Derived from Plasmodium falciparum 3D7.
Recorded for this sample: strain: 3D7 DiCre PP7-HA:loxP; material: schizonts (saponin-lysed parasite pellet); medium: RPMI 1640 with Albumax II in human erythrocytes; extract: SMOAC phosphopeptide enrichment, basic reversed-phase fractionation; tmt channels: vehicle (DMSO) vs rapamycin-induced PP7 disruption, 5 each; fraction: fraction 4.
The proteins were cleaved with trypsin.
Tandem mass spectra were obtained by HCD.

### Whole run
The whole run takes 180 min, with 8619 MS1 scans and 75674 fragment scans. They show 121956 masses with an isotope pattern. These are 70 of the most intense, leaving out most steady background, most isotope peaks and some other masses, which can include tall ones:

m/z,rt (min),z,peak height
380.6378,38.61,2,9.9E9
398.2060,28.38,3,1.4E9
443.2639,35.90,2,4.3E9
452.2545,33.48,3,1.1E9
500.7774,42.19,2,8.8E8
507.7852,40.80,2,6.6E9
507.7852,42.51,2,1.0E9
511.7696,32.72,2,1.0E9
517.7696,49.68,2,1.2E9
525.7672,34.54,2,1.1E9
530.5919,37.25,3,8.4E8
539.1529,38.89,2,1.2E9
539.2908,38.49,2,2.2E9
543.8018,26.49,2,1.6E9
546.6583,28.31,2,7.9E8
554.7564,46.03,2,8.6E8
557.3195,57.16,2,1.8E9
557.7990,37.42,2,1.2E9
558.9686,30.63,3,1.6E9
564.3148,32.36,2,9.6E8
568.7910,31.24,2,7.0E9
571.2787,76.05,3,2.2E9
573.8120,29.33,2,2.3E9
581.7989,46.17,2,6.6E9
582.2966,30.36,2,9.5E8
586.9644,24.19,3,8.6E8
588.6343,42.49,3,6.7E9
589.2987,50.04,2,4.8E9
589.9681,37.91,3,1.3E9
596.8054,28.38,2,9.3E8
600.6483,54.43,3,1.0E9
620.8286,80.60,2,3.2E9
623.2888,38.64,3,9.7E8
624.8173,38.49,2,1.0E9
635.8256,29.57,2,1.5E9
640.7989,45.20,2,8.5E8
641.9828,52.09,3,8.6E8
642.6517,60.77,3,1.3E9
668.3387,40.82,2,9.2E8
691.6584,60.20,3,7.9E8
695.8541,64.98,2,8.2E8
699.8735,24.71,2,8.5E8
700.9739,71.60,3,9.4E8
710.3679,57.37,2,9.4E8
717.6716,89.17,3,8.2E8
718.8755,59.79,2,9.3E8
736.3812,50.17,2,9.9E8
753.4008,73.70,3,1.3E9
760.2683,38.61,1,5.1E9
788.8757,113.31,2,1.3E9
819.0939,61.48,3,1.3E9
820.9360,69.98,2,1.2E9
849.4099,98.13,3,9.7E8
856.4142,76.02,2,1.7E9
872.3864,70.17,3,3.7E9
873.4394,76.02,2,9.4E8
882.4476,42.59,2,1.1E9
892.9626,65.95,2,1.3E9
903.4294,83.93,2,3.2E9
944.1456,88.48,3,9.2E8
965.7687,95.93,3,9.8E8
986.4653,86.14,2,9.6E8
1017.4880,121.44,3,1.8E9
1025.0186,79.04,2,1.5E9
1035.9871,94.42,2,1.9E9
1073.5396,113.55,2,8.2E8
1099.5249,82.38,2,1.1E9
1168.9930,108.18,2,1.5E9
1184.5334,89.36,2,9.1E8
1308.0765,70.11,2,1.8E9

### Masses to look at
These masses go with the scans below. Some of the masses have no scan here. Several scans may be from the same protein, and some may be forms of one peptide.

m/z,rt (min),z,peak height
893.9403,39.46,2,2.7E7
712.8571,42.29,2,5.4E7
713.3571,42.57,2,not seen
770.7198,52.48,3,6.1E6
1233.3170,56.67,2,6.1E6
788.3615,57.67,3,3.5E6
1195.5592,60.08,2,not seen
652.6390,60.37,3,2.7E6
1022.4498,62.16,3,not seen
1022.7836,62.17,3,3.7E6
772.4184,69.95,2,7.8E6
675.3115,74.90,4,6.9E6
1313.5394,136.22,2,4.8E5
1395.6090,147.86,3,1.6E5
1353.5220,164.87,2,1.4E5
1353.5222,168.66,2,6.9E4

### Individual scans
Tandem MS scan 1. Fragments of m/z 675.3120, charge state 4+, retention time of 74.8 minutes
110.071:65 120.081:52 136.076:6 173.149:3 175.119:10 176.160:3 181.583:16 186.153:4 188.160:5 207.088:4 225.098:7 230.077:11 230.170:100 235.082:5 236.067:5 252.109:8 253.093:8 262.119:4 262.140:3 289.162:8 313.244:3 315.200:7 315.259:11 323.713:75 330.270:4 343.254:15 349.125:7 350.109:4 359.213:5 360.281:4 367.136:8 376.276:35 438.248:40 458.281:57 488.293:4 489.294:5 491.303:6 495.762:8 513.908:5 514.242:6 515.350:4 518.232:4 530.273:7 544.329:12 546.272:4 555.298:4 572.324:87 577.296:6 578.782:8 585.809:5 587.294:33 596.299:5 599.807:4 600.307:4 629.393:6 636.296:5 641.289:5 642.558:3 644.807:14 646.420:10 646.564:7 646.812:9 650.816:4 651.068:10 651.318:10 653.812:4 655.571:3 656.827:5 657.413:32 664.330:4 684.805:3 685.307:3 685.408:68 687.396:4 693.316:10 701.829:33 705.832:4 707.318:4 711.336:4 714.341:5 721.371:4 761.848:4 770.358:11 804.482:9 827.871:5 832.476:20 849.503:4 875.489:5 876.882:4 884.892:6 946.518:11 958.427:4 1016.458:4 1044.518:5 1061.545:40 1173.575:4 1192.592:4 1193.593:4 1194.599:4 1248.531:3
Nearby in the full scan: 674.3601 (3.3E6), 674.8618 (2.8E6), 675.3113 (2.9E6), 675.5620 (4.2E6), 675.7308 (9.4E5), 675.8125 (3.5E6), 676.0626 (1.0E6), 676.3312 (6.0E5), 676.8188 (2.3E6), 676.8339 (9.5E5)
Assignments: {"imm. H": 110.071, "imm. F": 120.081, "DH-CO internal": 225.098, "DN internal": 230.077, "whole tag": 230.170, "HN internal": 252.109, "DH internal": 253.093, "FN internal": 262.119, "y3-NH3++": 315.200, "a1": 315.259, "y3++": 323.713, "b1": 343.254, "NDH internal": 367.136, "y1": 376.276, "y5++": 438.248, "b2": 458.281, "y6++": 495.762, "y2-NH3": 515.350, "y7-H3PO4++": 530.273, "a3": 544.329, "b3-NH3": 555.298, "b3": 572.324, "y8-H3PO4++": 587.294, "b8++": 599.807, "b8++ M+1": 600.307, "y3-NH3": 629.393, "y9-H3PO4++": 644.807, "y3": 646.420, "parent-H3PO4++++": 650.816, "parent-H3PO4++++ M+1": 651.068, "parent-H3PO4++++ M+2": 651.318, "b9++": 656.827, "a4": 657.413, "b4": 685.408, "y10-H3PO4++": 701.829, "b10-NH3++": 705.832, "b10++": 714.341, "y11-H3PO4++": 770.358, "a5": 804.482, "y12-H3PO4++": 827.871, "b5": 832.476, "y5": 875.489, "y13-H3PO4++": 884.892, "b6": 946.518, "y14-H3PO4++": 958.427, "b7-NH3": 1044.518, "b7": 1061.545, "y8-H3PO4": 1173.575}
ID: (+229.16)-IDNLFNDHNDNS(+79.97)DNDNRK(+229.16) - 99%

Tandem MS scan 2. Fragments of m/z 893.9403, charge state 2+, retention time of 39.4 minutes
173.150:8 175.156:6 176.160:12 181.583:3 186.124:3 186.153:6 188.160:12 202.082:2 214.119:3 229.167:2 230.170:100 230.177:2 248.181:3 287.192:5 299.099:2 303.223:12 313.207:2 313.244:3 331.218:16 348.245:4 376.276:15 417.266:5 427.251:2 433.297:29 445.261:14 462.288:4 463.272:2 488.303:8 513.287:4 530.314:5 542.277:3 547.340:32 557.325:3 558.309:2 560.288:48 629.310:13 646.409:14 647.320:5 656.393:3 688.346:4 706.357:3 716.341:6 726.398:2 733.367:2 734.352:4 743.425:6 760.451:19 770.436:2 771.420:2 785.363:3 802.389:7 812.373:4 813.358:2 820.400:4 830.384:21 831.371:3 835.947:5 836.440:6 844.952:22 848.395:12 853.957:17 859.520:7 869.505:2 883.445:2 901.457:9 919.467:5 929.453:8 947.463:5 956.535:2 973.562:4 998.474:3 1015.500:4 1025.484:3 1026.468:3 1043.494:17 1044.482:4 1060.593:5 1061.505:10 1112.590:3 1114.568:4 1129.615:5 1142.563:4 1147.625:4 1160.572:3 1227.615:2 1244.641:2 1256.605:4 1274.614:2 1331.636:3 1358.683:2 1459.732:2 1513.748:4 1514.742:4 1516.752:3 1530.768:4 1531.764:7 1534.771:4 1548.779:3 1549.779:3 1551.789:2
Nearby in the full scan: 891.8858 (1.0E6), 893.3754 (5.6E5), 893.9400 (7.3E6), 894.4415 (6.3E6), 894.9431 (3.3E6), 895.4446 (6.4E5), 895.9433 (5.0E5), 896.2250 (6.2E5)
Assignments: {"NV-CO internal": 186.124, "NV internal": 214.119, "whole tag": 230.170, "a1": 303.223, "b1": 331.218, "y1": 376.276, "a2": 417.266, "b2-H2O": 427.251, "y2": 433.297, "b2": 445.261, "y3-NH3": 530.314, "b3-H2O": 542.277, "y3": 547.340, "b3": 560.288, "b4-H2O": 629.310, "y4": 646.409, "b4": 647.320, "b5-H3PO4": 716.341, "y5-NH3": 743.425, "y5": 760.451, "b6-H3PO4": 830.384, "parent-H3PO4++": 844.952, "y6": 859.520, "b7-H3PO4": 929.453, "y7-NH3": 956.535, "y7": 973.562, "b8-H3PO4": 1043.494, "y9-H3PO4": 1129.615, "b9-H3PO4": 1142.563, "y10-H3PO4": 1244.641, "b10-H3PO4": 1256.605, "y11-H3PO4": 1358.683}
ID: (+229.16)-TNDSS(+79.97)NVNVNGK(+229.16) - 60% or (+229.16)-TNDS(+79.97)SNVNVNGK(+229.16) - 40%
The peaks do not settle the modification site.

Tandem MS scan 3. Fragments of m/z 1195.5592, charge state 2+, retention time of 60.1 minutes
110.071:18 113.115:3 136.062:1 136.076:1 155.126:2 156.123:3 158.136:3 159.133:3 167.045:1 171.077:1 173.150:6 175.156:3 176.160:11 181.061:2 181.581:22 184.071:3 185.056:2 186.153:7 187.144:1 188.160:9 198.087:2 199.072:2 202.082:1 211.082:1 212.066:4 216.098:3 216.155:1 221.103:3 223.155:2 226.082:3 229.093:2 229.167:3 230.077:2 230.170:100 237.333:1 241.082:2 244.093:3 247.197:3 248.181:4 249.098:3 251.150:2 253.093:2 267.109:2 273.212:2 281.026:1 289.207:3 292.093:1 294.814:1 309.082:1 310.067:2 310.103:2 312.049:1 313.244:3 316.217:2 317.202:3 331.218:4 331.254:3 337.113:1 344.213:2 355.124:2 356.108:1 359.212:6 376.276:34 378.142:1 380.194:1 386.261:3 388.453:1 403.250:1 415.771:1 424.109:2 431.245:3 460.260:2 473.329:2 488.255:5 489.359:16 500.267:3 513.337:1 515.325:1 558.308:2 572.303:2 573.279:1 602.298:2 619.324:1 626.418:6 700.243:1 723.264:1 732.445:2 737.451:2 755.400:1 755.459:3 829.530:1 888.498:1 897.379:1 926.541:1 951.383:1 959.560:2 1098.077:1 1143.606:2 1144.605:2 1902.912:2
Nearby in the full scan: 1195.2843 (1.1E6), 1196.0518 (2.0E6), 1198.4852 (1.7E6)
Assignments: {"imm. Y": 136.076, "whole tag": 230.170, "a1": 331.218, "b1": 359.212, "y1": 376.276, "a2": 460.260, "b2": 488.255, "y2": 489.359, "b6-H3PO4++": 572.303, "b3": 602.298, "y4": 732.445, "y6-H3PO4": 888.498, "b11++": 951.383, "b4": 959.560, "b6-H3PO4": 1143.606, "b6-H3PO4 M+1": 1144.605}
ID: (+229.16)-EENK(+229.16)S(+79.97)DYS(+79.97)SNEIK(+229.16) - 30% or (+229.16)-EENK(+229.16)S(+79.97)DYSS(+79.97)NEIK(+229.16) - 25% or (+229.16)-EENK(+229.16)S(+79.97)DY(+79.97)SSNEIK(+229.16) - 20% or (+229.16)-EENK(+229.16)SDY(+79.97)S(+79.97)SNEIK(+229.16) - 15%
The peaks do not settle the modification site.

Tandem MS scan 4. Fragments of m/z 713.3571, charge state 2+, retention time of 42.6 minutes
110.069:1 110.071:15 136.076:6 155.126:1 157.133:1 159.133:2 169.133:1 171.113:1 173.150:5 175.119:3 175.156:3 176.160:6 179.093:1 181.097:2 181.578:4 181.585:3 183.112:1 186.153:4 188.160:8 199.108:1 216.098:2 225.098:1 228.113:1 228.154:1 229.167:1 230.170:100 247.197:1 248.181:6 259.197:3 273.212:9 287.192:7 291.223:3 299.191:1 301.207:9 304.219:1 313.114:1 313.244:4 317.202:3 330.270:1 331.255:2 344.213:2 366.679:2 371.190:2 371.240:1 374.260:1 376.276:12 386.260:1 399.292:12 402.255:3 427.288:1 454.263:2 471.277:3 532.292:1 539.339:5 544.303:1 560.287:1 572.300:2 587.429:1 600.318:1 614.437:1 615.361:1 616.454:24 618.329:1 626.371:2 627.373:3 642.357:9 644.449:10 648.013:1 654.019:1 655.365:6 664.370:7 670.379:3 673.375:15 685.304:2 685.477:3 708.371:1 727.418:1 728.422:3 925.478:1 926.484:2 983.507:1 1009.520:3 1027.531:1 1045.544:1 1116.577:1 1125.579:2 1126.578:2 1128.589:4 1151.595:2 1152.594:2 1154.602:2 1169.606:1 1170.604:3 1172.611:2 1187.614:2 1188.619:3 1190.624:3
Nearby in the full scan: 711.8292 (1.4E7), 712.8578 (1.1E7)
Assignments: {"imm. Y": 136.076, "whole tag": 230.170, "a1": 273.212, "b1": 301.207, "a2": 374.260, "y1": 376.276, "b2": 402.255, "b3-H3PO4": 471.277, "y2": 539.339, "b4-H3PO4": 600.318, "y3": 626.371, "y3 M+1": 627.373, "y4": 727.418, "y4 M+1": 728.422, "y6-H3PO4": 925.478, "y6-H3PO4 M+1": 926.484}
ID: (+229.16)-ATS(+79.97)ETSYK(+229.16) with an M+1 precursor - 65% or (+229.16)-ATSET(+79.97)SYK(+229.16) with an M+1 precursor - 20%
The peaks do not settle the modification site.

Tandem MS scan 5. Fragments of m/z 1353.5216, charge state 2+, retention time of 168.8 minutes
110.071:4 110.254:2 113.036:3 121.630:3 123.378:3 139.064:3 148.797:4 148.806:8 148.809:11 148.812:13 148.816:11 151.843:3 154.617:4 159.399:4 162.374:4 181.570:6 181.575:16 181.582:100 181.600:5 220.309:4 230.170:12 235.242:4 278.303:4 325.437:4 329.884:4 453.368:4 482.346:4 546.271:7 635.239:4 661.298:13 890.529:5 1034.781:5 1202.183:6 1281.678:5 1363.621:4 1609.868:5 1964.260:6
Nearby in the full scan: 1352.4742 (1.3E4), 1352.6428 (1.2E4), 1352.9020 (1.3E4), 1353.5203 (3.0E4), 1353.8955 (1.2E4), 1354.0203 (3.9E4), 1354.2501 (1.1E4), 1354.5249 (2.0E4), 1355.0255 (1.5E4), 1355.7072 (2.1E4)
Assignments: {"imm. H": 110.071, "whole tag": 230.170, "b3": 546.271, "b4": 661.298}
ID: (+229.16)-SNDDPY(+79.97)INHFLIQNS(+79.97)SDS(+79.97)GN - 15% or (+229.16)-SNDDPY(+79.97)INHFLIQNSS(+79.97)DS(+79.97)GN - 15% or (+229.16)-SNDDPYINHFLIQNS(+79.97)S(+79.97)DS(+79.97)GN - 15% or (+229.16)-SNDDPY(+79.97)INHFLIQNS(+79.97)S(+79.97)DSGN - 10%
The peaks do not settle the modification site.

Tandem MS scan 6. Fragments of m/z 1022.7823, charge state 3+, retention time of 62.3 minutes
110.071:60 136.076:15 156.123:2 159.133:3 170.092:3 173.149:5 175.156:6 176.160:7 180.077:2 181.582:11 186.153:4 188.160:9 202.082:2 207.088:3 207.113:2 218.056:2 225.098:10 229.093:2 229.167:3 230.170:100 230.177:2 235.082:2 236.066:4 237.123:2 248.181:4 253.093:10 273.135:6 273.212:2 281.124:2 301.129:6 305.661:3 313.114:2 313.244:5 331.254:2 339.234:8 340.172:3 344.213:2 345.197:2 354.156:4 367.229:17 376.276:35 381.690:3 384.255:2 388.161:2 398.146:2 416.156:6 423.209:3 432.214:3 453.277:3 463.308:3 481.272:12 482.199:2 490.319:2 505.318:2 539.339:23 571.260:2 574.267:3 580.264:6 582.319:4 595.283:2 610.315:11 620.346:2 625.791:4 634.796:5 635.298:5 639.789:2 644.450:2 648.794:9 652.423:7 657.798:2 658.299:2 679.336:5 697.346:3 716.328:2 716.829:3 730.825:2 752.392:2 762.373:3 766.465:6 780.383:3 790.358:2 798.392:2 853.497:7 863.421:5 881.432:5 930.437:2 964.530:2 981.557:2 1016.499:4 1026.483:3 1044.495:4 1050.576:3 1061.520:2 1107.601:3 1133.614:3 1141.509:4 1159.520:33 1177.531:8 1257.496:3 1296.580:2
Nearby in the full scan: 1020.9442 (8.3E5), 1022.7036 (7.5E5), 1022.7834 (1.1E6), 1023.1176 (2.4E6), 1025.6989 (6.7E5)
Assignments: {"imm. H": 110.071, "imm. Y": 136.076, "SN internal": 202.082, "DH-CO internal": 225.098, "whole tag": 230.170, "DH internal": 253.093, "HY-CO internal": 273.135, "HY internal": 301.129, "b3++": 305.661, "a1": 339.234, "b4-H2O++": 340.172, "b1": 367.229, "y1": 376.276, "YDH internal": 416.156, "a2": 453.277, "b2": 481.272, "y2": 539.339, "b8-H3PO4++": 580.264, "a3": 582.319, "b3": 610.315, "b9-H3PO4++": 648.794, "y3": 652.423, "b4-H2O": 679.336, "b4": 697.346, "y4": 766.465, "b5-H2O": 780.383, "b5": 798.392, "y5": 853.497, "b6-H3PO4": 881.432, "y6-NH3": 964.530, "y6": 981.557, "b7-H3PO4": 1044.495, "y7-H3PO4": 1050.576, "b8-H3PO4": 1159.520, "b8": 1257.496, "b9-H3PO4": 1296.580}
ID: (+229.16)-HNESTT(+79.97)YDHYASTTS(+79.97)QSNLYK(+229.16) with an M+1 precursor - 35% or (+229.16)-HNESTT(+79.97)YDHYAS(+79.97)TTSQSNLYK(+229.16) with an M+1 precursor - 15% or (+229.16)-HNESTT(+79.97)YDHY(+79.97)ASTTSQSNLYK(+229.16) with an M+1 precursor - 15% or (+229.16)-HNESTT(+79.97)YDHYAST(+79.97)TSQSNLYK(+229.16) with an M+1 precursor - 10%
The peaks do not settle the modification site.

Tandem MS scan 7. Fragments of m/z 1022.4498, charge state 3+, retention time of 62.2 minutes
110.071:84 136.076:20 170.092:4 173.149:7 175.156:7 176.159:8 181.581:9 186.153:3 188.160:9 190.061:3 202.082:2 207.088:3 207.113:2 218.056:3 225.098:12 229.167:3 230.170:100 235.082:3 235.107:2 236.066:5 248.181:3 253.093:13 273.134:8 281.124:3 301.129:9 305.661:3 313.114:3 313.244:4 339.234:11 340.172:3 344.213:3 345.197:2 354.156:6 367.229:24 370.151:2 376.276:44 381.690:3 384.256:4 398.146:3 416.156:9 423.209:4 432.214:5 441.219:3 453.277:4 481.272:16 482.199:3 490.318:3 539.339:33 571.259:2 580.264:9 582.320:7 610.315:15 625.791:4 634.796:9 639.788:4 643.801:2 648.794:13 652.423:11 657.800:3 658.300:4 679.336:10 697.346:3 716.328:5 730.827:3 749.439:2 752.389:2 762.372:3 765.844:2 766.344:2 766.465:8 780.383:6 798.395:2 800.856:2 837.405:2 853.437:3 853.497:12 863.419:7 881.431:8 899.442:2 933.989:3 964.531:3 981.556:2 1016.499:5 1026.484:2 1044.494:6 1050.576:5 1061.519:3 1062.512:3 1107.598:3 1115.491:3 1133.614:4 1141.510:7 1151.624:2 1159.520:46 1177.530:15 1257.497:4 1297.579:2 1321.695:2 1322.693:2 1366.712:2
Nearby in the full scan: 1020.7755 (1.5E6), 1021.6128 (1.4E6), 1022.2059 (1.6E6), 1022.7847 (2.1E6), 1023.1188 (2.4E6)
Assignments: {"imm. H": 110.071, "imm. Y": 136.076, "SN internal": 202.082, "YA-CO internal": 207.113, "DH-CO internal": 225.098, "whole tag": 230.170, "YA internal": 235.107, "DH internal": 253.093, "HY-CO internal": 273.134, "HY internal": 301.129, "b3++": 305.661, "a1": 339.234, "b4-H2O++": 340.172, "b1": 367.229, "y1": 376.276, "YDH internal": 416.156, "b6-H3PO4++": 441.219, "a2": 453.277, "b2": 481.272, "y2": 539.339, "b8-H3PO4++": 580.264, "a3": 582.320, "b3": 610.315, "b9-H3PO4++": 648.794, "y3": 652.423, "b4-H2O": 679.336, "b4": 697.346, "y4-NH3": 749.439, "b11-H3PO4++": 765.844, "b11-H3PO4++ M+1": 766.344, "y4": 766.465, "b5-H2O": 780.383, "b5": 798.395, "y5": 853.497, "b6-H3PO4": 881.431, "y6-NH3": 964.531, "y6": 981.556, "b7-H3PO4": 1044.494, "y7-H3PO4": 1050.576, "y8-H3PO4": 1151.624, "b8-H3PO4": 1159.520, "b8": 1257.497}
ID: (+229.16)-HNESTT(+79.97)YDHYASTTS(+79.97)QSNLYK(+229.16) - 60% or (+229.16)-HNESTT(+79.97)YDHYASTT(+79.97)SQSNLYK(+229.16) - 5% or (+229.16)-HNEST(+79.97)TYDHYASTTS(+79.97)QSNLYK(+229.16) - 5% or (+229.16)-HNESTT(+79.97)YDHYAS(+79.97)TTSQSNLYK(+229.16) - 5%
The peaks do not settle the modification site.

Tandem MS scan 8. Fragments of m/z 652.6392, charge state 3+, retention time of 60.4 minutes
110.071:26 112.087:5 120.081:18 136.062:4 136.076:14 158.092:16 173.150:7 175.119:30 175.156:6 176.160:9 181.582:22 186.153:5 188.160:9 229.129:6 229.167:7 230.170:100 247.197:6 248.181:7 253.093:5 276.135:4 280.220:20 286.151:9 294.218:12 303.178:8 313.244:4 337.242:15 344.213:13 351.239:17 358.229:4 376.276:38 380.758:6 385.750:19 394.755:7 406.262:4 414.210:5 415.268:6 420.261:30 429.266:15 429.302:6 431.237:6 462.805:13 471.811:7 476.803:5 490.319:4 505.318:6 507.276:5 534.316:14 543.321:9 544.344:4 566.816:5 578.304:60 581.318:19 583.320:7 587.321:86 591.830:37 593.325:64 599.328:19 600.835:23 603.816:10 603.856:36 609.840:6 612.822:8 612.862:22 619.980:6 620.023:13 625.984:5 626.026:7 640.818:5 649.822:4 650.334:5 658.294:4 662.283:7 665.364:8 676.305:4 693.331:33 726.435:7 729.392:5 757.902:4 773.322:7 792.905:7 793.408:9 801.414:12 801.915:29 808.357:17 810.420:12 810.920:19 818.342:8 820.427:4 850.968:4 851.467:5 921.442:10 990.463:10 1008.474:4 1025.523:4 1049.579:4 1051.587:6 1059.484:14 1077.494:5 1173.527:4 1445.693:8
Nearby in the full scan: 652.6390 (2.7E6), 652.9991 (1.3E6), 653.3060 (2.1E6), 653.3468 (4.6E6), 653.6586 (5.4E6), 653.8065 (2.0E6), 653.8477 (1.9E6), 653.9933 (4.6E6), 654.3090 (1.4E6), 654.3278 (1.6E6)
Assignments: {"imm. R-NH3": 112.087, "imm. F": 120.081, "y1-NH3": 158.092, "y1": 175.119, "y2-NH3": 229.129, "whole tag": 230.170, "y3-NH3": 286.151, "b1++": 294.218, "y3": 303.178, "b2++": 351.239, "b3-H3PO4++": 385.750, "y4-NH3": 414.210, "y4": 431.237, "y5": 578.304, "parent-H3PO4+++": 619.980, "b7-H3PO4++": 640.818, "y6-NH3": 676.305, "y6": 693.331, "y7": 808.357, "y8": 921.442, "y9-H3PO4": 990.463}
ID: (+229.16)-K(+229.16)NS(+79.97)S(+79.97)IDDFQGAR - 99%

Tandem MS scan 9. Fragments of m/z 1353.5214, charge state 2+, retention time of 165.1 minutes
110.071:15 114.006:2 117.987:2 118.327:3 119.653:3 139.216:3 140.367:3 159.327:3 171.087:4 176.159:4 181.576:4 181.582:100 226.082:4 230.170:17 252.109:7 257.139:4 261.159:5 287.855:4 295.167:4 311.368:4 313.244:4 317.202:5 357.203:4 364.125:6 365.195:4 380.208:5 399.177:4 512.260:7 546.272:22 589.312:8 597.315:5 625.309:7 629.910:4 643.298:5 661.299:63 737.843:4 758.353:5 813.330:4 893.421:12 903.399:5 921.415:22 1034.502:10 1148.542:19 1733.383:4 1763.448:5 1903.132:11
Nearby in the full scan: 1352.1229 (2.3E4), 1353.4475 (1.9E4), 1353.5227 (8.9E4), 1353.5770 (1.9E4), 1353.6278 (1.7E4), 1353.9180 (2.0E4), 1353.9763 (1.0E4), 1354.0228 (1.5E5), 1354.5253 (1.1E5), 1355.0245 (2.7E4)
Assignments: {"imm. H": 110.071, "whole tag": 230.170, "b1": 317.202, "INH internal": 365.195, "NHF internal": 399.177, "INHF internal": 512.260, "b3": 546.272, "PYINH internal": 625.309, "b4": 661.299, "b5": 758.353, "a6": 893.421, "b6-H2O": 903.399, "b6": 921.415, "b7": 1034.502, "b8": 1148.542}
ID: (+229.16)-SNDDPYINHFLIQNS(+79.97)S(+79.97)DS(+79.97)GN - 70%

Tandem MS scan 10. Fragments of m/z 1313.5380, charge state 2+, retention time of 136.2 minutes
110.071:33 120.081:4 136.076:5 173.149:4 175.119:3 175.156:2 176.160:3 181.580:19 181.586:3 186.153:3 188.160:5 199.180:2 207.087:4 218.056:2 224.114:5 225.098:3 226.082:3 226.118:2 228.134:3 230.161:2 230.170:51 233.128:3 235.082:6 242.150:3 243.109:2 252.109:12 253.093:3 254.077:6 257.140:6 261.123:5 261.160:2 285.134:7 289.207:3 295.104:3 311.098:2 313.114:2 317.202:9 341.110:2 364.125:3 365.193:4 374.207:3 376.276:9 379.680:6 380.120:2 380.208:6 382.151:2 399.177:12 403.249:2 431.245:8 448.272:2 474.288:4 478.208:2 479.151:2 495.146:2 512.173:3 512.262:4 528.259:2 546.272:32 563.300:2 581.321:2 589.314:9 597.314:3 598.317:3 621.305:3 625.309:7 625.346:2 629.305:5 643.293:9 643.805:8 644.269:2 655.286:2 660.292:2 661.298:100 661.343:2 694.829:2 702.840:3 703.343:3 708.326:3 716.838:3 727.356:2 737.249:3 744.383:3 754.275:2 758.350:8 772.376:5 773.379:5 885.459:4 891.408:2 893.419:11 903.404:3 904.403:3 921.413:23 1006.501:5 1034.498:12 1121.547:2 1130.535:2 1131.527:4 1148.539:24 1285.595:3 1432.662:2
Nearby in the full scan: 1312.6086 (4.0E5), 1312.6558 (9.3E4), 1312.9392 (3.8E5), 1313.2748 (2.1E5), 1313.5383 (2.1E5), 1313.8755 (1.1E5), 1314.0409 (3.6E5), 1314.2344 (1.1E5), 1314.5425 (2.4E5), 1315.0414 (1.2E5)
Assignments: {"imm. H": 110.071, "imm. F": 120.081, "imm. Y": 136.076, "NH-CO internal": 224.114, "IN internal": 228.134, "whole tag": 230.170, "PY-CO internal": 233.128, "IQ internal": 242.150, "QN internal": 243.109, "NH internal": 252.109, "HF-CO internal": 257.140, "PY internal": 261.123, "FL internal": 261.160, "HF internal": 285.134, "a1": 289.207, "b1": 317.202, "INH internal": 365.193, "PYI internal": 374.207, "NHF internal": 399.177, "a2": 403.249, "b2": 431.245, "INHF internal": 512.262, "b3-H2O": 528.259, "b3": 546.272, "PYINH internal": 625.309, "b4-H2O": 643.293, "b4-NH3": 644.269, "b4": 661.298, "b10-NH3++": 708.326, "b10++": 716.838, "b5": 758.350, "PYINHF internal": 772.376, "b11++": 773.379, "a6": 893.419, "b6-H2O": 903.404, "b6": 921.413, "a7": 1006.501, "b7": 1034.498, "b8-H2O": 1130.535, "b8": 1148.539, "b9": 1285.595, "b10": 1432.662}
ID: (+229.16)-SNDDPYINHFLIQNS(+79.97)SDS(+79.97)GN - 40% or (+229.16)-SNDDPYINHFLIQNSS(+79.97)DS(+79.97)GN - 35% or (+229.16)-SNDDPYINHFLIQNS(+79.97)S(+79.97)DSGN - 25%
The peaks do not settle the modification site.

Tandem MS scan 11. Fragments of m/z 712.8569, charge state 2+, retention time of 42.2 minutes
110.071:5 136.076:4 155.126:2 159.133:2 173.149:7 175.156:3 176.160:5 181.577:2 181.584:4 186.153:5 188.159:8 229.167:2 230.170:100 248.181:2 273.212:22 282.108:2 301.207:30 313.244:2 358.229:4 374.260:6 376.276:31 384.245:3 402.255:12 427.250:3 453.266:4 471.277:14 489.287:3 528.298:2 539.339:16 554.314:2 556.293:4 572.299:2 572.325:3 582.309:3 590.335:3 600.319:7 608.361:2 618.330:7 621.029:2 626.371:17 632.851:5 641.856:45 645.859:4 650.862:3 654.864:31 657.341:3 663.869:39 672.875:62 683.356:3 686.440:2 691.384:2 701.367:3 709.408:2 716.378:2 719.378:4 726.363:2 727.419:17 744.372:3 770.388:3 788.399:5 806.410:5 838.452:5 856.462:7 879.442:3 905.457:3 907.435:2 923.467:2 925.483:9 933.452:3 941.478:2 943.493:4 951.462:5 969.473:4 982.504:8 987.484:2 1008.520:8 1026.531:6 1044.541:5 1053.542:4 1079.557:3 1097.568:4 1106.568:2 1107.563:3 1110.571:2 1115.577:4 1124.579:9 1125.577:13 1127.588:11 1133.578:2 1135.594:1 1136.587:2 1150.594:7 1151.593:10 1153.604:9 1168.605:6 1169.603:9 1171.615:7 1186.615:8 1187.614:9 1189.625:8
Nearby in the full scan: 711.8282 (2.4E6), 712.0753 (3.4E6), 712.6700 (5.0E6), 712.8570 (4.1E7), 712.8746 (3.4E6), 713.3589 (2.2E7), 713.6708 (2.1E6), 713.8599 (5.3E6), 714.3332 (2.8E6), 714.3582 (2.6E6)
Assignments: {"imm. Y": 136.076, "whole tag": 230.170, "a1": 273.212, "b1": 301.207, "a2": 374.260, "y1": 376.276, "b2-H2O": 384.245, "b2": 402.255, "b3-H3PO4": 471.277, "y2": 539.339, "b4-H3PO4": 600.319, "y3-H2O": 608.361, "y3": 626.371, "parent-H3PO4++": 663.869, "b5-H3PO4": 701.367, "y4-H2O": 709.408, "y4": 727.419, "b6-H3PO4": 788.399, "y5-H2O": 838.452, "y5": 856.462, "y6-H3PO4": 925.483, "b7-H3PO4": 951.462, "y7-H3PO4": 1026.531}
ID: (+229.16)-ATS(+79.97)ETSYK(+229.16) - 85% or (+229.16)-ATSET(+79.97)SYK(+229.16) - 5%
The peaks do not settle the modification site.

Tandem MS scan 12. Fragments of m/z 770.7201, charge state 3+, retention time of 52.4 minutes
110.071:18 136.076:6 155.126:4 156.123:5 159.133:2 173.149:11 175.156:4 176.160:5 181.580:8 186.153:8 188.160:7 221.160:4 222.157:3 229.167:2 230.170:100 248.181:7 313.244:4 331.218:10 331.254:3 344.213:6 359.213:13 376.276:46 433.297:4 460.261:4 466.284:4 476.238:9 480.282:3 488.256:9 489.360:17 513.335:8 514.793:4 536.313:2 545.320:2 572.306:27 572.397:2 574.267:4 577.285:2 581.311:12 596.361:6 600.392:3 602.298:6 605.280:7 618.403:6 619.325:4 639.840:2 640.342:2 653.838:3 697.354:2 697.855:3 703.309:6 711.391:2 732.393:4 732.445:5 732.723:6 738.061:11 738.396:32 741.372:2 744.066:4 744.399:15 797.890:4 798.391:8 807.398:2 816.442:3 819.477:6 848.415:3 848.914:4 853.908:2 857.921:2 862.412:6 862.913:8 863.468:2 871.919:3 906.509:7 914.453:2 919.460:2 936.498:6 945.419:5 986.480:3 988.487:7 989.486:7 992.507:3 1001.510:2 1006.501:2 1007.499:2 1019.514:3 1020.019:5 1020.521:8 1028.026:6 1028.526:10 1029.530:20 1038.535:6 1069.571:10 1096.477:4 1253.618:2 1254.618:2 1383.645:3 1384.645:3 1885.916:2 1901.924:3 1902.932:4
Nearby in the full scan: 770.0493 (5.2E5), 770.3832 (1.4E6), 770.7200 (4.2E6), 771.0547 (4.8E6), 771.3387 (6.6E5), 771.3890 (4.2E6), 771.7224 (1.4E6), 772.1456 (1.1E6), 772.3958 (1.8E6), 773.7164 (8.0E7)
Assignments: {"imm. Y": 136.076, "whole tag": 230.170, "a1": 331.218, "b1": 359.213, "y1": 376.276, "a2": 460.261, "b4++": 480.282, "b2": 488.256, "y2": 489.360, "b5-H3PO4++": 514.793, "b6-H3PO4++": 572.306, "y3-H2O": 600.392, "b3": 602.298, "y3": 618.403, "b7-H3PO4++": 653.838, "b8-H3PO4++": 697.354, "b8-H3PO4++ M+1": 697.855, "y4": 732.445, "parent-H3PO4+++": 738.061, "b10-H3PO4++": 797.890, "b10-H3PO4++ M+1": 798.391, "y5": 819.477, "b11-H3PO4++": 862.412, "b11-H3PO4++ M+1": 862.913, "y6": 906.509, "y7": 1069.571, "y9-H3PO4": 1253.618, "y9-H3PO4 M+1": 1254.618}
ID: (+229.16)-EENK(+229.16)S(+79.97)DYSSNEIK(+229.16) - 99%

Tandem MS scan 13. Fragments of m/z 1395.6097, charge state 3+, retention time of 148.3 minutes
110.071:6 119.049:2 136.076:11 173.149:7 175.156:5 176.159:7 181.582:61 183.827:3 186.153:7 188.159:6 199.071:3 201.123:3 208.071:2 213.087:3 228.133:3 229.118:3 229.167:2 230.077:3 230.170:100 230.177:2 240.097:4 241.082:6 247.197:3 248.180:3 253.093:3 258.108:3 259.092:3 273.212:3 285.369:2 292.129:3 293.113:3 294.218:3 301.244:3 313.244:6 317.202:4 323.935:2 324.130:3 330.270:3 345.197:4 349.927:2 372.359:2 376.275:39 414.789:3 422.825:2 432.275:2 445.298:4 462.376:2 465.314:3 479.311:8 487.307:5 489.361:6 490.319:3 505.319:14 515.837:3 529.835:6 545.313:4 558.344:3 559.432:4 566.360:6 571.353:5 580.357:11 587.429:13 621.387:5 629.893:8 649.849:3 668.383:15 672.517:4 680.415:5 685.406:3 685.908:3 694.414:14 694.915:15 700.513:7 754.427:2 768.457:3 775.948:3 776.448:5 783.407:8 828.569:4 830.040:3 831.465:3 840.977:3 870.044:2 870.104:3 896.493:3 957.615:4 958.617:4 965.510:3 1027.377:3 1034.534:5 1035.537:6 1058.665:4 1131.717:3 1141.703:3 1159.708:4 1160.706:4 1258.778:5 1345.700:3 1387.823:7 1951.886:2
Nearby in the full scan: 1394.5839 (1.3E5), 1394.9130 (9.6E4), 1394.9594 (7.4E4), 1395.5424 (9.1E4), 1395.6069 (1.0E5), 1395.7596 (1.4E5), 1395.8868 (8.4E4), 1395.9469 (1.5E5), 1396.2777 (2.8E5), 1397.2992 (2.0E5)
Assignments: {"imm. Y": 136.076, "whole tag": 230.170, "b1++": 294.218, "y1": 376.275, "b3++": 414.789, "b4++": 479.311, "y2-H2O": 487.307, "y2": 505.319, "b5++": 529.835, "a1": 559.432, "b6-H2O++": 571.353, "b6++": 580.357, "b1": 587.429, "b7++": 629.893, "y3": 668.383, "a2": 672.517, "b8-H2O++": 685.406, "b8-H2O++ M+1": 685.908, "b8++": 694.414, "b8++ M+1": 694.915, "b2": 700.513, "b9++": 775.948, "b9++ M+1": 776.448, "y4": 783.407, "b3": 828.569, "b10-NH3++": 831.465, "y5": 896.493, "b4": 957.615, "b4 M+1": 958.617, "y6-H3PO4": 965.510, "b5": 1058.665, "a6": 1131.717, "b6-H2O": 1141.703, "b6": 1159.708, "b6 M+1": 1160.706, "b7": 1258.778, "b8": 1387.823}
ID: (+229.16)-K(+229.16)LQETTVEYQEVNDS(+79.97)EDLT(+79.97)NS(+79.97)S(+79.97)LDYEK(+229.16) - 75%

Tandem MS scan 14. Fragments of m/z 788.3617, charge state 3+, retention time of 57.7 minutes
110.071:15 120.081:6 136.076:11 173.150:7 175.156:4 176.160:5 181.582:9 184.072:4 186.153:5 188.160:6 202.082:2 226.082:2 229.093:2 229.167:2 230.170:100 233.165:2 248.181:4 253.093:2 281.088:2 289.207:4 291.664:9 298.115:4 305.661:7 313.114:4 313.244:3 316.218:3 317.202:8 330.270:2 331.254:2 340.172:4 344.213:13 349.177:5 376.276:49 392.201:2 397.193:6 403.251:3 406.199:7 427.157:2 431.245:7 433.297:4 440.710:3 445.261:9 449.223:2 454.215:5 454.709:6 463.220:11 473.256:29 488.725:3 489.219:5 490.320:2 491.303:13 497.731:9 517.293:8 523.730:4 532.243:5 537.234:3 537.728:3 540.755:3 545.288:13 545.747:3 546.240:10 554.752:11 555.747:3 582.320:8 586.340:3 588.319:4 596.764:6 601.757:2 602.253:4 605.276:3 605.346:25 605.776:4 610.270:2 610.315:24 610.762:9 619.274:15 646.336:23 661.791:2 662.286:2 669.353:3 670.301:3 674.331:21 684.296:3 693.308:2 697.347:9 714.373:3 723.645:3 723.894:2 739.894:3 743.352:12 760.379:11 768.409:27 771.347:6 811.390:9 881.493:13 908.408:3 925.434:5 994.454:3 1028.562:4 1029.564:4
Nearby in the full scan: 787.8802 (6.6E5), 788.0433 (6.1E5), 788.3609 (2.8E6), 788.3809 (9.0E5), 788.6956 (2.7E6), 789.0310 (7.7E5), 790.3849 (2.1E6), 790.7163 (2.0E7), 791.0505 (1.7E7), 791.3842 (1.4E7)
Assignments: {"imm. H": 110.071, "imm. F": 120.081, "imm. Y": 136.076, "SN-H2O internal": 184.072, "SN internal": 202.082, "NN internal": 229.093, "whole tag": 230.170, "b3++": 305.661, "a1": 316.218, "b4-H2O++": 340.172, "b1": 344.213, "b4++": 349.177, "y1": 376.276, "b5-H2O++": 397.193, "b5++": 406.199, "a2": 445.261, "b6-H2O++": 454.215, "b6-NH3++": 454.709, "b6++": 463.220, "b2": 473.256, "y2": 491.303, "b7-H3PO4++": 497.731, "b8-H3PO4++": 554.752, "a3": 582.320, "y3-NH3": 588.319, "y3": 605.346, "b3": 610.315, "b9-H3PO4++": 619.274, "a4": 669.353, "b4": 697.347, "y4": 768.409, "b5": 811.390, "y5": 881.493, "b6-NH3": 908.408, "b6": 925.434, "b7-H3PO4": 994.454, "y6": 1028.562, "y6 M+1": 1029.564}
ID: (+229.16)-NEHSNNS(+79.97)NEFLYNDK(+229.16) - 99%

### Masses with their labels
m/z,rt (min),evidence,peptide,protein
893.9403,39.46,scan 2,(+229.16)-TNDSS(+79.97)NVNVNGK(+229.16) (site uncertain),"Cell cycle associated protein, putative (Q8I5L0)"
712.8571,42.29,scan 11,(+229.16)-ATS(+79.97)ETSYK(+229.16) (site uncertain),"Cell cycle associated protein, putative (Q8I5L0)"
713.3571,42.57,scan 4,(+229.16)-ATS(+79.97)ETSYK(+229.16) with an M+1 precursor (site uncertain),"Cell cycle associated protein, putative (Q8I5L0)"
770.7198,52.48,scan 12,(+229.16)-EENK(+229.16)S(+79.97)DYSSNEIK(+229.16),"Cell cycle associated protein, putative (Q8I5L0)"
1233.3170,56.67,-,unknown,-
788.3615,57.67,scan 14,(+229.16)-NEHSNNS(+79.97)NEFLYNDK(+229.16),"Cell cycle associated protein, putative (Q8I5L0)"
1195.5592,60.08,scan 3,(+229.16)-EENK(+229.16)S(+79.97)DYS(+79.97)SNEIK(+229.16) (site uncertain),"Cell cycle associated protein, putative (Q8I5L0)"
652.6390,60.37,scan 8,(+229.16)-K(+229.16)NS(+79.97)S(+79.97)IDDFQGAR,"Cell cycle associated protein, putative (Q8I5L0)"
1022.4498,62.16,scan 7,(+229.16)-HNESTT(+79.97)YDHYASTTS(+79.97)QSNLYK(+229.16) (uncertain),"Cell cycle associated protein, putative (Q8I5L0), if the peptide is right"
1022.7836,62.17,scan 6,(+229.16)-HNESTT(+79.97)YDHYASTTS(+79.97)QSNLYK(+229.16) with an M+1 precursor (only a guess),"Cell cycle associated protein, putative (Q8I5L0), if the peptide is right"
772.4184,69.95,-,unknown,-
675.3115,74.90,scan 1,(+229.16)-IDNLFNDHNDNS(+79.97)DNDNRK(+229.16),"Cell cycle associated protein, putative (Q8I5L0)"
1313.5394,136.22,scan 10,(+229.16)-SNDDPYINHFLIQNS(+79.97)SDS(+79.97)GN (site uncertain),"Cell cycle associated protein, putative (Q8I5L0)"
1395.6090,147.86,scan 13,(+229.16)-K(+229.16)LQETTVEYQEVNDS(+79.97)EDLT(+79.97)NS(+79.97)S(+79.97)LDYEK(+229.16) (uncertain),"Cell cycle associated protein, putative (Q8I5L0), if the peptide is right"
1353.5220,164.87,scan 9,(+229.16)-SNDDPYINHFLIQNS(+79.97)S(+79.97)DS(+79.97)GN (uncertain),"Cell cycle associated protein, putative (Q8I5L0), if the peptide is right"
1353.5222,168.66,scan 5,(+229.16)-SNDDPY(+79.97)INHFLIQNS(+79.97)SDS(+79.97)GN (only a guess),"Cell cycle associated protein, putative (Q8I5L0), if the peptide is right"

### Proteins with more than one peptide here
- Scans 1, 2, 3, 4, 8, 10, 11, 12 and 14: 7 peptides of Cell cycle associated protein, putative (PF3D7_1220300, Q8I5L0). These scans cover residues 220-232, 346-353, 521-535, 731-742, 745-756, 2080-2097 and 2686-2705 of its 2705 residues. Scans 5, 6, 7, 9 and 13 may belong here too.